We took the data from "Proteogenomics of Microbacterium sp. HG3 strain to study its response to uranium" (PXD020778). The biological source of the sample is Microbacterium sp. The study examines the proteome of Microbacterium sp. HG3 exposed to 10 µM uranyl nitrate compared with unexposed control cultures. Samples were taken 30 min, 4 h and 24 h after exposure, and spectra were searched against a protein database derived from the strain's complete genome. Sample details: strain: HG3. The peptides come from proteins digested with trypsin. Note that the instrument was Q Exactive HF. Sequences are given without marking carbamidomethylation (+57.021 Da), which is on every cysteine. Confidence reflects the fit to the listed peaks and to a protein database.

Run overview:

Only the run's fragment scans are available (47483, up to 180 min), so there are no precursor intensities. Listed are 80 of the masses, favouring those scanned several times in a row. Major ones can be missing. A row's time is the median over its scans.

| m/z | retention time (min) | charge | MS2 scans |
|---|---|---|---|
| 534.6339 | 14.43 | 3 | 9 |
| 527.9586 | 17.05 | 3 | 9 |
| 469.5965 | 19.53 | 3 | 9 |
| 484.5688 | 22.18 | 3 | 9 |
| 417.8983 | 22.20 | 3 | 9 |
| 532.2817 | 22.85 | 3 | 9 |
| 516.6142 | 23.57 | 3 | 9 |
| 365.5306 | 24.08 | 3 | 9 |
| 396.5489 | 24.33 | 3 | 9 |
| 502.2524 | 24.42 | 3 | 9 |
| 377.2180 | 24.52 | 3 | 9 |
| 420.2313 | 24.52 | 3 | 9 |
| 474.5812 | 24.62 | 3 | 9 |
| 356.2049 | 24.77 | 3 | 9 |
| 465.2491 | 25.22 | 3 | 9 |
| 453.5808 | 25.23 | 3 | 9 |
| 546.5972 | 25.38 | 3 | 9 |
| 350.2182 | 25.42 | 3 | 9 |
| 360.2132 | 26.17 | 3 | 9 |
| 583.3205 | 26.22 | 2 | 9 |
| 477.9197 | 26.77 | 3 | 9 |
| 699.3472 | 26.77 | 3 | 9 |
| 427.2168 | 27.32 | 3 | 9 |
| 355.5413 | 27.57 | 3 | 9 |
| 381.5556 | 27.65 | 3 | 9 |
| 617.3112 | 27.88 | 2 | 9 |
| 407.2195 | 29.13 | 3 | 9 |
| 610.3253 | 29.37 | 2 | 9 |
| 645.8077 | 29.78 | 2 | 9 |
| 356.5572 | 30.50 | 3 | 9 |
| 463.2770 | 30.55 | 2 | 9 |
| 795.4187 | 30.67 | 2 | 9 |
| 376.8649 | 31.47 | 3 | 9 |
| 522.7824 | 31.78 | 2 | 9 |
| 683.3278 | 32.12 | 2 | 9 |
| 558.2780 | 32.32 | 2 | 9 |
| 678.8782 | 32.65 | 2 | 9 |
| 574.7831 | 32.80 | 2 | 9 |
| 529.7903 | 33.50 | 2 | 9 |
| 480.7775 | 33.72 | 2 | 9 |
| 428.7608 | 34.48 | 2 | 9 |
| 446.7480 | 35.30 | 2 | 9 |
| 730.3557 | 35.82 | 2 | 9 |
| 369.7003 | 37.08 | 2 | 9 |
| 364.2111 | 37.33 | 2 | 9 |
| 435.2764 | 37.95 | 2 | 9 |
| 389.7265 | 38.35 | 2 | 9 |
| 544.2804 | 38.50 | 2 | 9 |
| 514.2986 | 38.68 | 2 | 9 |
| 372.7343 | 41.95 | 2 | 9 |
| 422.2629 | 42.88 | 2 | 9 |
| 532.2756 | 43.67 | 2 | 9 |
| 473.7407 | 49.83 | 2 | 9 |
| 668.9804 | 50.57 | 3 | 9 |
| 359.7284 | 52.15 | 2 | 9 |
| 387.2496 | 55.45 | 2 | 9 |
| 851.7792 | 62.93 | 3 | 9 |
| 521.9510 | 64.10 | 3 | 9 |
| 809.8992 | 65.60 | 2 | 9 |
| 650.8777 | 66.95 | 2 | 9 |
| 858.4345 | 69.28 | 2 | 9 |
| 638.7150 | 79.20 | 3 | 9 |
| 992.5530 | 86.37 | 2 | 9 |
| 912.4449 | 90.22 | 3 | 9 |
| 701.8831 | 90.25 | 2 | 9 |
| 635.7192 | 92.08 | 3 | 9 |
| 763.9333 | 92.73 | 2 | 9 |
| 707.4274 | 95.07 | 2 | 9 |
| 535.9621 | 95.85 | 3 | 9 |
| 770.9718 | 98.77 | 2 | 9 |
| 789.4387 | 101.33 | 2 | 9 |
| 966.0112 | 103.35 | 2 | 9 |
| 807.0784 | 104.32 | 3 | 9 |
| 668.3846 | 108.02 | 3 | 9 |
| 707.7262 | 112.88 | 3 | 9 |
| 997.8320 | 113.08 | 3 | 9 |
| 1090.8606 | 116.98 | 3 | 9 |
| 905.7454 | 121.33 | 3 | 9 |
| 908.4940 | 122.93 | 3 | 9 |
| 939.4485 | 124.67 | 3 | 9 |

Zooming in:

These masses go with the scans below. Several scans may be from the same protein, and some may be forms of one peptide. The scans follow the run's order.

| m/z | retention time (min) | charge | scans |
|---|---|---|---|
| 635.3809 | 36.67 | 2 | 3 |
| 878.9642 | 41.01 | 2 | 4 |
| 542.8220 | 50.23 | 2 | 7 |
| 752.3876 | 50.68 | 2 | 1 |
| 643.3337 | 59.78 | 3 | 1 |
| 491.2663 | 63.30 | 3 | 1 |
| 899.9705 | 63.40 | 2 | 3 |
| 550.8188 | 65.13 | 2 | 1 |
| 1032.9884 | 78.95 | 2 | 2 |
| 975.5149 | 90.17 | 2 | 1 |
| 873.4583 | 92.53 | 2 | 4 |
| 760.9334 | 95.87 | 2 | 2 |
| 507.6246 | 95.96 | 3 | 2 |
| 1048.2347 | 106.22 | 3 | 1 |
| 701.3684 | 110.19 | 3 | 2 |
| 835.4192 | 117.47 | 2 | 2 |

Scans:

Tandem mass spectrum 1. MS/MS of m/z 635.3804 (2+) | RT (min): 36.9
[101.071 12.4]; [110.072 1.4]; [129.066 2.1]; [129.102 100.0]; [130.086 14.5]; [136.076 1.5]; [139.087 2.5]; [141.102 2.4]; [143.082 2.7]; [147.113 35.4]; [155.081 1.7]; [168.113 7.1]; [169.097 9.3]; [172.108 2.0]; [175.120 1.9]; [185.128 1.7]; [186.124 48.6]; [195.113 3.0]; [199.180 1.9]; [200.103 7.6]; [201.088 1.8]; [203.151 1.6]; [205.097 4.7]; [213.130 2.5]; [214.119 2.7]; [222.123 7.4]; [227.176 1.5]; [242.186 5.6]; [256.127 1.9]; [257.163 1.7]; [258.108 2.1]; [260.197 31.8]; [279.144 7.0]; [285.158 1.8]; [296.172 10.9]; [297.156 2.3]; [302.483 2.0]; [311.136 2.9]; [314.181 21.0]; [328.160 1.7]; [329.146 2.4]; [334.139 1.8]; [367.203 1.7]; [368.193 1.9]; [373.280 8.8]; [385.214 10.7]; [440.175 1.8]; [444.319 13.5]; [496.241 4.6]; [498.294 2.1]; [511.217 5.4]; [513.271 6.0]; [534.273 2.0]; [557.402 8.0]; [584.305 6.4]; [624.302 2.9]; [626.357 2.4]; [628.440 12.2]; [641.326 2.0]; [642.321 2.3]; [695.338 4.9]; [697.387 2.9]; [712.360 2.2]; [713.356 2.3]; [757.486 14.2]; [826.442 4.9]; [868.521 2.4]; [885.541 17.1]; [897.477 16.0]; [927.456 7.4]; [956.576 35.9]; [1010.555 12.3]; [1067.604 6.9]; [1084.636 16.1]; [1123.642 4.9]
Suggested sequence: GKQAQEALAILK - high
Assigned peaks:
- 129.102: y1-H2O
- 186.124: b2
- 956.576: y9
- 147.113: y1
- 260.197: y2
- 314.181: b3
- 885.541: y8
- 1084.636: y10
- 897.477: b9
- 130.086: y1-NH3
- 757.486: y7
- 444.319: y4
- 101.071: imm. Q
- 1010.555: b10
- 628.440: y6
- 296.172: b3-H2O
- 385.214: b4
- 169.097: b2-NH3
- 373.280: y3
- 557.402: y5
- 200.103: internal-QA
- 168.113: b2-H2O
- 1067.604: y10-NH3
- 513.271: b5
- 242.186: y2-H2O
- 1123.642: b11
- 826.442: b8
- 624.302: b6-H2O
- 311.136: internal-AQE-H2O
- 868.521: y8-NH3
- 329.146: internal-AQE
- 642.321: b6
- 297.156: b3-NH3
- 713.356: b7
- 258.108: internal-QE
- 172.108: internal-QA-CO
- 368.193: b4-NH3
- 199.180: internal-IL-CO
- 201.088: internal-EA
- 185.128: internal-AL
- 328.160: internal-QAQ
- 227.176: internal-IL

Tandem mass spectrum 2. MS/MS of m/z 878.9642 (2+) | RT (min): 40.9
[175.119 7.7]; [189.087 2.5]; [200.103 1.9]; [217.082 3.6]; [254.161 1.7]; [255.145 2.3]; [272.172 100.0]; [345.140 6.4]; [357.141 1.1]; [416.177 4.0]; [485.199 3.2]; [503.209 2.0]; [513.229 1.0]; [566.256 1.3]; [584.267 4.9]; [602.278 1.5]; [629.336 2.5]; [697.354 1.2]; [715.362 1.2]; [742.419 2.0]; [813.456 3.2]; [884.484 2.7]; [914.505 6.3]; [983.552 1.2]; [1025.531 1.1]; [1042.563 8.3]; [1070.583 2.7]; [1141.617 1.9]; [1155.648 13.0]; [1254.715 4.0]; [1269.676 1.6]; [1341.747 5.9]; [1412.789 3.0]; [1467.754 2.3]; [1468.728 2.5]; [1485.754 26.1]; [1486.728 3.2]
Suggested sequence: SEQASVLQTALNKDPR - high
Assigned peaks:
- 272.172: y2
- 1485.754: b14
- 1155.648: y10
- 1042.563: y9
- 175.119: y1
- 345.140: b3
- 914.505: y8
- 1341.747: y12
- 584.267: b6-H2O
- 416.177: b4
- 1254.715: y11
- 217.082: b2
- 485.199: b5-H2O
- 813.456: y7
- 1412.789: y13
- 1468.728: b14-NH3
- 189.087: a2
- 629.336: y5
- 255.145: y2-NH3
- 1467.754: b14-H2O
- 503.209: b5
- 742.419: y6
- 200.103: internal-QA
- 254.161: y2-H2O
- 602.278: b6
- 715.362: b7
- 697.354: b7-H2O
- 1025.531: y9-NH3

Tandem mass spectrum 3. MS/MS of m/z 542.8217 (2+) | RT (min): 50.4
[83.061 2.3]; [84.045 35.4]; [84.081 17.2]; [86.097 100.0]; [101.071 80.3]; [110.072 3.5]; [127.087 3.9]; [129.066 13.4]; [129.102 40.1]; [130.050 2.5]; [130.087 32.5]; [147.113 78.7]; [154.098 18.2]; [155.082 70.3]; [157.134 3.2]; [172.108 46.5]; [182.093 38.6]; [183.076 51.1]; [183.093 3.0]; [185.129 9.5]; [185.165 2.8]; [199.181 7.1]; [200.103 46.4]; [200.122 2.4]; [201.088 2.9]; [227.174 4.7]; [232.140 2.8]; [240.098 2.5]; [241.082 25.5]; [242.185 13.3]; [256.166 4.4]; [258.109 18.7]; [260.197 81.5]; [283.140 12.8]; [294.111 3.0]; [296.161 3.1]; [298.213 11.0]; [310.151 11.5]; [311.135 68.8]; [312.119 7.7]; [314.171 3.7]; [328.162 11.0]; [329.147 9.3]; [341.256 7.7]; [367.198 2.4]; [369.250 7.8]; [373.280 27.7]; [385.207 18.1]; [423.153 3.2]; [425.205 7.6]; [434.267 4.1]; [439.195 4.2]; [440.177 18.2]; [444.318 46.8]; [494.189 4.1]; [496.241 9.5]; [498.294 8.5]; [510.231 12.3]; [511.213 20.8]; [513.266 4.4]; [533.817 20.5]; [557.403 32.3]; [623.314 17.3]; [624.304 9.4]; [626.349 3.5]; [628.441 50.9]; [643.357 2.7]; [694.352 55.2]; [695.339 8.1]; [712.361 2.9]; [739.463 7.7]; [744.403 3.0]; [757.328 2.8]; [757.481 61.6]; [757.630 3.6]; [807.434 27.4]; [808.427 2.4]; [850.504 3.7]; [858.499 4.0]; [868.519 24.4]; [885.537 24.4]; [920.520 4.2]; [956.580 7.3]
Relative to scan 1, this peptide measures about 185.12 Da lighter. Recurring here: that scan's y2, y3, y4, y5, y6, y7, y8 and y9. Moved by the same mass: that scan's b4 to 200.103 (b2 here), b5 to 328.162 (b3 here), b9 to 712.361 (b7 here).
Suggested sequence: QAQEALAILK - high
Assigned peaks:
- 86.097: imm. L/I
- 260.197: y2
- 101.071: a1
- 147.113: y1
- 311.135: b3-NH3
- 757.481: y7
- 694.352: b7-H2O
- 183.076: b2-NH3
- 628.441: y6
- 444.318: y4
- 172.108: a2
- 200.103: b2
- 129.102: y1-H2O
- 182.093: b2-H2O
- 84.045: imm. E-H2O
- 130.087: y1-NH3
- 557.403: y5
- 373.280: y3
- 807.434: b8-H2O
- 885.537: y8
- 868.519: y8-NH3
- 511.213: b5-NH3
- 533.817: parent-H2O++
- 258.109: internal-QE
- 440.177: b4-NH3
- 385.207: internal-EALA
- 623.314: b6-H2O
- 84.081: imm. K-NH3
- 242.185: y2-H2O
- 510.231: b5-H2O
- 310.151: b3-H2O
- 328.162: b3
- 298.213: internal-LAI
- 185.129: internal-AL
- 624.304: b6-NH3
- 329.147: internal-AQE
- 695.339: b7-NH3
- 369.250: internal-ALAI
- 956.580: y9
- 199.181: internal-IL-CO
- 227.174: internal-IL
- 256.166: internal-ALA
- 920.520: b9-H2O
- 439.195: b4-H2O
- 434.267: y8-H2O++
- 314.171: internal-EAL
- 157.134: internal-AL-CO
- 296.161: internal-EAL-H2O
- 201.088: internal-EA
- 712.361: b7
- 240.098: internal-QE-H2O
- 808.427: b8-NH3

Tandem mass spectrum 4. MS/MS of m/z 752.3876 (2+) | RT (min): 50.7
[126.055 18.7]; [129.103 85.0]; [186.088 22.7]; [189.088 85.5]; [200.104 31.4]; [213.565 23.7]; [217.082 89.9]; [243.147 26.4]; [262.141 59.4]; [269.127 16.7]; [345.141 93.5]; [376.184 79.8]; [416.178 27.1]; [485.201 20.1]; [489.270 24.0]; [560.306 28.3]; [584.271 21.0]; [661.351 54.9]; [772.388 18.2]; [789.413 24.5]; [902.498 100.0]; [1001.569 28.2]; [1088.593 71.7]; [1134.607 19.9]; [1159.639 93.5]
Against scan 2, the neutral mass is about 253.15 Da lighter. Shared peaks include scan 2's b2, b3 and b4. Shifted by that mass: scan 2's y5 to 376.184 (y3 here), y6 to 489.270 (y4 here), y7 to 560.306 (y5 here), y8 to 661.351 (y6 here), y9 to 789.413 (y7 here).
Suggested sequence: SEQASVLQTALNKD - high
Assigned peaks:
- 902.498: y8
- 1159.639: y11
- 345.141: b3
- 217.082: b2
- 189.088: a2
- 376.184: y3
- 1088.593: y10
- 262.141: y2
- 661.351: y6
- 200.104: internal-QA
- 560.306: y5
- 1001.569: y9
- 416.178: b4
- 243.147: internal-NK
- 789.413: y7
- 489.270: y4
- 584.271: b6-H2O
- 485.201: b5-H2O
- 772.388: y7-NH3

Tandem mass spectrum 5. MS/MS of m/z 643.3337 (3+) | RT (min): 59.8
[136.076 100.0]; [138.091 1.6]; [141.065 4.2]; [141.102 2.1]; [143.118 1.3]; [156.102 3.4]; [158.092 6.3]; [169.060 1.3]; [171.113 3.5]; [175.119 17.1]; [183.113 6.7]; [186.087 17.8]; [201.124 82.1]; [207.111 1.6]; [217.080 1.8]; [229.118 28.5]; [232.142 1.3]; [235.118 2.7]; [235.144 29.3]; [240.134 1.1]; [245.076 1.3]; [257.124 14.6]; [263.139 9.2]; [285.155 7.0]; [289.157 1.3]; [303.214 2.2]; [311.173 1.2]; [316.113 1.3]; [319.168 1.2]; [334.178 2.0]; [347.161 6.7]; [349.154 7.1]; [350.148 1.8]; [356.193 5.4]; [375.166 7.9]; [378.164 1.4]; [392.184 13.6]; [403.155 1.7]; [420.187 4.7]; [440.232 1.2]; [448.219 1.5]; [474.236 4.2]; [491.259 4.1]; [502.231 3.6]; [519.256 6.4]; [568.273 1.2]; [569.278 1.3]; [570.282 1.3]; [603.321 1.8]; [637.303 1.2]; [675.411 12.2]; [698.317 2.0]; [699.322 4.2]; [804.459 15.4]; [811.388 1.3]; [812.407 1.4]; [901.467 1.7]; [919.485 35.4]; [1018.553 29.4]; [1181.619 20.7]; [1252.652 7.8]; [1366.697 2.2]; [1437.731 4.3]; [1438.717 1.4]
Suggested sequence: DLYVANAYVDEGTTLKR - high
Assigned peaks:
- 136.076: imm. Y
- 201.124: a2
- 919.485: y8
- 1018.553: y9
- 235.144: internal-YV-CO
- 229.118: b2
- 1181.619: y10
- 186.087: internal-AN
- 175.119: y1
- 804.459: y7
- 257.124: internal-ANA
- 392.184: b3
- 675.411: y6
- 263.139: internal-YV
- 1252.652: y11
- 349.154: internal-NAY
- 285.155: internal-VAN
- 158.092: y1-NH3
- 356.193: internal-VANA
- 420.187: internal-ANAY
- 1437.731: y13
- 171.113: internal-VA
- 303.214: y2
- 1366.697: y12
- 334.178: internal-YVA
- 217.080: internal-DE-CO
- 901.467: y8-H2O
- 448.219: internal-YVAN
- 378.164: internal-YVD
- 143.118: internal-VA-CO
- 245.076: internal-DE

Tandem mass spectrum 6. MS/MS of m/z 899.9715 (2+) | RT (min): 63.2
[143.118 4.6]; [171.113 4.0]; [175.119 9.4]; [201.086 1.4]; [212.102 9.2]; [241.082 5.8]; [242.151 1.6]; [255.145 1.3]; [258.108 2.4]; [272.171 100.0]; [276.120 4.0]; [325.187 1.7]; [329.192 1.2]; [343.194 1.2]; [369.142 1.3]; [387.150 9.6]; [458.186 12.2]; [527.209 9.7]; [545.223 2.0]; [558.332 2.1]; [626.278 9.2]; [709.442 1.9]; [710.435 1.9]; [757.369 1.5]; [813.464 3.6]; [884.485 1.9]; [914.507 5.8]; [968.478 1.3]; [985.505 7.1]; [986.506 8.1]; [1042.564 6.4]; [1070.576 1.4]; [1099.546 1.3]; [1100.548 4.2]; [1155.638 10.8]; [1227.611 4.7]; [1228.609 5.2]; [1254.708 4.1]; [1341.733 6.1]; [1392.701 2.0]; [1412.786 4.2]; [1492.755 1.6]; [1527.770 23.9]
Compared with scan 2, the neutral mass is about 42.01 Da heavier. Recurring here: that scan's y2, y7, y8, y9, y10, y11, y12 and y13. Shifted by that mass: that scan's b3 to 387.150, b4 to 458.186, b5 to 545.223, b7 to 757.369, b14 to 1527.770.
Suggested sequence: (ac)-SEQASVLQTALNKDPR - high
Assigned peaks:
- 272.171: y2
- 1527.770: b14
- 458.186: b4
- 1155.638: y10
- 527.209: b5-H2O
- 387.150: b3
- 175.119: y1
- 626.278: b6-H2O
- 1042.564: y9
- 1341.733: y12
- 914.507: y8
- 241.082: b2-H2O
- 1412.786: y13
- 1254.708: y11
- 813.464: y7
- 258.108: internal-EQ
- 545.223: b5
- 325.187: internal-LQT-H2O
- 242.151: internal-LQ
- 757.369: b7
- 255.145: y2-NH3
- 968.478: b9-H2O
- 369.142: b3-H2O
- 343.194: internal-LQT
Probable second peptide in the scan: DMPNLGANPTNDGNLVR (2+), giving y5 558.332, y9 985.505, y10 1099.546, y12 1227.611

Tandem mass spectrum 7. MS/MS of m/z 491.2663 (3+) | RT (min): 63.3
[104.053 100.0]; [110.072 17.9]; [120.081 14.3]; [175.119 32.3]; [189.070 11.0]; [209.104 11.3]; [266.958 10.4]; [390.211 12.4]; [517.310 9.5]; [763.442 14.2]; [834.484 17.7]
Suggested sequence: MGAGIAHAFLLAGSR - fairly high
Assigned peaks:
- 104.053: imm. M
- 175.119: y1
- 110.072: imm. H
- 834.484: y8
- 120.081: imm. F
- 763.442: y7
- 390.211: y4
- 209.104: internal-AH
- 189.070: b2

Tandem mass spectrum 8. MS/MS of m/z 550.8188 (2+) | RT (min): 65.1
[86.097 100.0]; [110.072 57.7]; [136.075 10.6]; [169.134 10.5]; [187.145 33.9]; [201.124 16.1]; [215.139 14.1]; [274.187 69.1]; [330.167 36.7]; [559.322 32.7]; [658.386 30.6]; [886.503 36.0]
Suggested sequence: LTDIVGLDVR - high
Assigned peaks:
- 86.097: imm. L/I
- 274.187: y2
- 330.167: b3
- 886.503: y8
- 187.145: a2
- 559.322: y5
- 658.386: y6
- 215.139: b2

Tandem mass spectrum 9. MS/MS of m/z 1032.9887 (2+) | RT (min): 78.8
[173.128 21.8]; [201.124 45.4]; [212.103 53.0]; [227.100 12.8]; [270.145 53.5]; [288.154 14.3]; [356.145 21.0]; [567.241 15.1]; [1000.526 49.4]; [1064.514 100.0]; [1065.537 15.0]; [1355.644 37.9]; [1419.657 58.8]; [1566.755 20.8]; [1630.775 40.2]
Suggested sequence: TVSFPNPEEPGAM(ox)DLAFAR - fairly high
Assigned peaks:
- 1064.514: y10
- 1419.657: y13
- 270.145: b3-H2O
- 212.103: internal-PN
- 1000.526: y10-CH4SO
- 201.124: b2
- 1630.775: y15
- 173.128: a2
- 356.145: internal-PEE
- 1566.755: y15-CH4SO
- 567.241: internal-PNPEE
- 288.154: b3
- 227.100: internal-PE

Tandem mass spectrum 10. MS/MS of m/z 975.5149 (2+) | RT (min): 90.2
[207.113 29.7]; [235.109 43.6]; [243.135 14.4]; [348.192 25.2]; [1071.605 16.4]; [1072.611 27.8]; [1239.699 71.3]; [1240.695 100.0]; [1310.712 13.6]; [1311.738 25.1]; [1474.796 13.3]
Suggested sequence: SFLEYAPAPESTAVLNLK - fairly high
Assigned peaks:
- 1240.695: y12 isotope
- 1239.699: y12
- 235.109: b2
- 207.113: a2
- 348.192: b3
- 1071.605: y10
- 243.135: internal-LE
- 1310.712: y13

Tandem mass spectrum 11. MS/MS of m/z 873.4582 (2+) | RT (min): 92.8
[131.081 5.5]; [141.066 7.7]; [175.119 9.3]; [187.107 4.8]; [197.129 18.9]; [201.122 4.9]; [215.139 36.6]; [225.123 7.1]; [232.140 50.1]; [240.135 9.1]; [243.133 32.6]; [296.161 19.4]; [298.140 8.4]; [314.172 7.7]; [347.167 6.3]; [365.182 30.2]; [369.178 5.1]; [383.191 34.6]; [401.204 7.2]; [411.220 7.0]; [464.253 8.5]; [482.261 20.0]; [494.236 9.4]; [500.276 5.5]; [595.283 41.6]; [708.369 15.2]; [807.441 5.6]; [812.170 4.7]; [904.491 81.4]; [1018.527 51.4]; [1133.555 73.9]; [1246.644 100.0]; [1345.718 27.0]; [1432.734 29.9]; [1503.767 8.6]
Suggested sequence: ELASVIDNPVITFDGR - high
Assigned peaks:
- 1246.644: y11
- 904.491: y8
- 1133.555: y10
- 1018.527: y9
- 232.140: y2
- 595.283: y5
- 215.139: a2
- 383.191: b4-H2O
- 243.133: b2
- 1432.734: y13
- 1345.718: y12
- 482.261: b5-H2O
- 296.161: b3-H2O
- 197.129: internal-PV
- 708.369: y6
- 494.236: y4
- 175.119: y1
- 1503.767: y14
- 314.172: b3
- 401.204: b4
- 225.123: b2-H2O
- 347.167: y3
- 807.441: y7
- 500.276: b5
- 187.107: internal-SV

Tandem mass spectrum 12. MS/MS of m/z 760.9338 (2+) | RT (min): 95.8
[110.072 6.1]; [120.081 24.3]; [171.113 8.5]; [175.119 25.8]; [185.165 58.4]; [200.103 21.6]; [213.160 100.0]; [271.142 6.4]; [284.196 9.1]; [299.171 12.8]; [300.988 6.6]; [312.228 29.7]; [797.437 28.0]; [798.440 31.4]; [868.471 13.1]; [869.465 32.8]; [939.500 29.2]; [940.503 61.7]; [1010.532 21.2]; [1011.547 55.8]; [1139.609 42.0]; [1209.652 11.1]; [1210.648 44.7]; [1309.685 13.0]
Suggested sequence: VLVAQAAAGFAAYLR - high
Assigned peaks:
- 213.160: b2
- 185.165: a2
- 312.228: b3
- 939.500: y9
- 797.437: y7
- 175.119: y1
- 120.081: imm. F
- 200.103: internal-AQ
- 1010.532: y10
- 868.471: y8
- 299.171: internal-VAQ
- 1209.652: y12
- 284.196: internal-LVA
- 171.113: internal-VA
- 271.142: internal-AQA

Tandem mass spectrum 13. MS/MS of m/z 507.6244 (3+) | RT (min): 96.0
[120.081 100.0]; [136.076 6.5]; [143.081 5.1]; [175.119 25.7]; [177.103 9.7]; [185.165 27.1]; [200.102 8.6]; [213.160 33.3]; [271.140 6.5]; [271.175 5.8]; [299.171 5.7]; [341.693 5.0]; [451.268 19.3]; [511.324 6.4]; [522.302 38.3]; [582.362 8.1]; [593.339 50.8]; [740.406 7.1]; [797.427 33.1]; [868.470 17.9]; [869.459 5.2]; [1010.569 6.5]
The same neutral mass as scan 12, at another charge and at about the same time. Shared peaks include that scan's b2, y1, y7 and y8.
Suggested sequence: VLVAQAAAGFAAYLR - high
Assigned peaks:
- 120.081: imm. F
- 593.339: y5
- 522.302: y4
- 213.160: b2
- 797.427: y7
- 185.165: a2
- 175.119: y1
- 451.268: y3
- 868.470: y8
- 200.102: internal-AQ
- 582.362: b6
- 740.406: y6
- 136.076: imm. Y
- 271.140: internal-AQA
- 511.324: b5
- 271.175: y2-NH3
- 299.171: internal-VAQ
- 143.081: internal-AA

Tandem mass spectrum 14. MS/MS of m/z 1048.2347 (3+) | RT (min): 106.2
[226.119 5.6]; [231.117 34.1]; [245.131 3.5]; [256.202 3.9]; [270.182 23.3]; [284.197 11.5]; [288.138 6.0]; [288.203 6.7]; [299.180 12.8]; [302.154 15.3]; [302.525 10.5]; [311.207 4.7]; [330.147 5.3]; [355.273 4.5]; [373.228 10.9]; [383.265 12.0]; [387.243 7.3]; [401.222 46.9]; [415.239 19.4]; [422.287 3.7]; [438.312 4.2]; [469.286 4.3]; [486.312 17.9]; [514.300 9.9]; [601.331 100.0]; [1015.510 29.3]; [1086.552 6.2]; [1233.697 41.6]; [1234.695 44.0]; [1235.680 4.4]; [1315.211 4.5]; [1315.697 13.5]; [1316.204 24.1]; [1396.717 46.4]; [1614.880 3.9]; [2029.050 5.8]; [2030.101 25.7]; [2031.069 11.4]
Suggested sequence: VMLGIPAGLLSGLGRPVDPAAAAPTTDPSELR - fairly high
Assigned peaks:
- 601.331: y5
- 401.222: b4
- 1396.717: y14
- 231.117: b2
- 1015.510: y9
- 415.239: internal-MLGI
- 486.312: a5
- 302.154: internal-MLG
- 284.197: internal-LGI
- 373.228: a4
- 514.300: b5
- 288.203: y2
- 1086.552: y10
- 226.119: internal-PAG
- 1315.211: y27++
- 245.131: internal-ML

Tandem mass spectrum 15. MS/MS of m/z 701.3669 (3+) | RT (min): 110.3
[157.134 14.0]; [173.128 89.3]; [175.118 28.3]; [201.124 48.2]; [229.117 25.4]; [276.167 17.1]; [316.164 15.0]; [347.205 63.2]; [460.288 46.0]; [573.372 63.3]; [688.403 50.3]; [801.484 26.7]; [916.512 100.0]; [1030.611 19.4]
Suggested sequence: SLAGTVSEADAALDLDLLATR - fairly high
Assigned peaks:
- 916.512: y8
- 173.128: a2
- 573.372: y5
- 347.205: y3
- 688.403: y6
- 201.124: b2
- 460.288: y4
- 175.118: y1
- 801.484: y7
- 229.117: internal-LD
- 276.167: y2

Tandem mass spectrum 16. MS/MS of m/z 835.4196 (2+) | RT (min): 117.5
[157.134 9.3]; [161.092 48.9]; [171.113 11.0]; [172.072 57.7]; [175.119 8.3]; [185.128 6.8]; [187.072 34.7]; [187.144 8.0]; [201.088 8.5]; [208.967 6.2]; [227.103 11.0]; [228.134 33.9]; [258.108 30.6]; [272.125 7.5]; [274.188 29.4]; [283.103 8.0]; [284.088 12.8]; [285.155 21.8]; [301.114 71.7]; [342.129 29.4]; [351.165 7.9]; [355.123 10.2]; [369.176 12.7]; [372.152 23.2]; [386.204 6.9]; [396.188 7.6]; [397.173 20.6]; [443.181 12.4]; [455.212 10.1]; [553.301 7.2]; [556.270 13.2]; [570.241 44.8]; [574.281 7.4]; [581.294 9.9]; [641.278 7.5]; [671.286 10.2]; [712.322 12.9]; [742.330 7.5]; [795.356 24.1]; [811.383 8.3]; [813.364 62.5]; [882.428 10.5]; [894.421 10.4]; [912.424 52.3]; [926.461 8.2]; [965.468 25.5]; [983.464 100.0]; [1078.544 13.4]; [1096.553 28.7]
Suggested sequence: TPEDLDAAVALLNGEAA - high
Assigned peaks:
- 983.464: b10
- 301.114: internal-NGE
- 813.364: b8
- 172.072: internal-NG
- 912.424: b9
- 161.092: y2
- 570.241: internal-PEDLD
- 187.072: internal-DA
- 228.134: internal-LN
- 258.108: internal-DAA
- 342.129: internal-PED
- 1096.553: b11
- 965.468: b10-H2O
- 795.356: b8-H2O
- 372.152: internal-NGEA
- 285.155: internal-LNG
- 1078.544: b11-H2O
- 556.270: b5
- 443.181: b4
- 171.113: a2
- 227.103: internal-PE
- 894.421: b9-H2O
- 671.286: b6
- 455.212: internal-PEDL
- 157.134: internal-AL-CO
- 201.088: internal-EA
- 283.103: internal-NGE-H2O
- 641.278: internal-PEDLDA
- 272.125: y3-H2O
- 742.330: b7
- 574.281: y6
- 185.128: internal-AL

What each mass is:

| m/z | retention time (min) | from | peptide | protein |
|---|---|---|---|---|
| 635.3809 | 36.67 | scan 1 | GKQAQEALAILK | rplV |
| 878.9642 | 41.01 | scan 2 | SEQASVLQTALNKDPR | rplW |
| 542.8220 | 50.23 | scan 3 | QAQEALAILK | rplV |
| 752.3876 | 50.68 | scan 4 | SEQASVLQTALNKD | rplW |
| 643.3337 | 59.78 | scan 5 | DLYVANAYVDEGTTLKR | rplV |
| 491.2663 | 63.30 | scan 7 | MGAGIAHAFLLAGSR | 3-hydroxyacyl-CoA dehydrogenase family protein (A0AAJ6AQP4) |
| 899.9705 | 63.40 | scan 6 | (ac)-SEQASVLQTALNKDPR | rplW |
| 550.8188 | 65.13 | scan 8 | LTDIVGLDVR | 3-hydroxyacyl-CoA dehydrogenase family protein (A0AAJ6AQP4) |
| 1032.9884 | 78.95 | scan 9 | TVSFPNPEEPGAM(ox)DLAFAR | Phospho-sugar mutase (A0ACD4B9X1) |
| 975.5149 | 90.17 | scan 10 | SFLEYAPAPESTAVLNLK | - |
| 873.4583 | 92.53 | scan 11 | ELASVIDNPVITFDGR | - |
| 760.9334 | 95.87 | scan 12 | VLVAQAAAGFAAYLR | Phospho-sugar mutase (A0ACD4B9X1) |
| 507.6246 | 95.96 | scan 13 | VLVAQAAAGFAAYLR | Phospho-sugar mutase (A0ACD4B9X1) |
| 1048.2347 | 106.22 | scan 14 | VMLGIPAGLLSGLGRPVDPAAAAPTTDPSELR | - |
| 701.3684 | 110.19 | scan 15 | SLAGTVSEADAALDLDLLATR | - |
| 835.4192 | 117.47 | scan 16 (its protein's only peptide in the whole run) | TPEDLDAAVALLNGEAA | [acyl-carrier-protein] S-malonyltransferase (A0A4Y4B8K9) (rests on one peptide) |

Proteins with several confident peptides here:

- Scans 1, 3 and 5: 3 peptides of 50S ribosomal protein L22 (rplV, A0ACD4B4S6, Microbacterium maritypicum). These scans cover residues 27-38 and 74-90 of its 132 residues.
- Scans 2, 4 and 6: 2 peptides of 50S ribosomal protein L23 (rplW, A0ACD4B480, Microbacterium maritypicum). These scans cover residues 2-17 of its 107 residues.
- Scans 7 and 8: 2 peptides of 3-hydroxyacyl-CoA dehydrogenase family protein (PWF71_05105, A0AAJ6AQP4, Microbacterium maritypicum). These scans cover residues 20-34 and 236-245 of its 289 residues.
- Scans 9, 12 and 13: 2 peptides of Phospho-sugar mutase (NMQ05_06335, A0ACD4B9X1, Microbacterium maritypicum). These scans cover residues 72-86 and 276-294 of its 556 residues.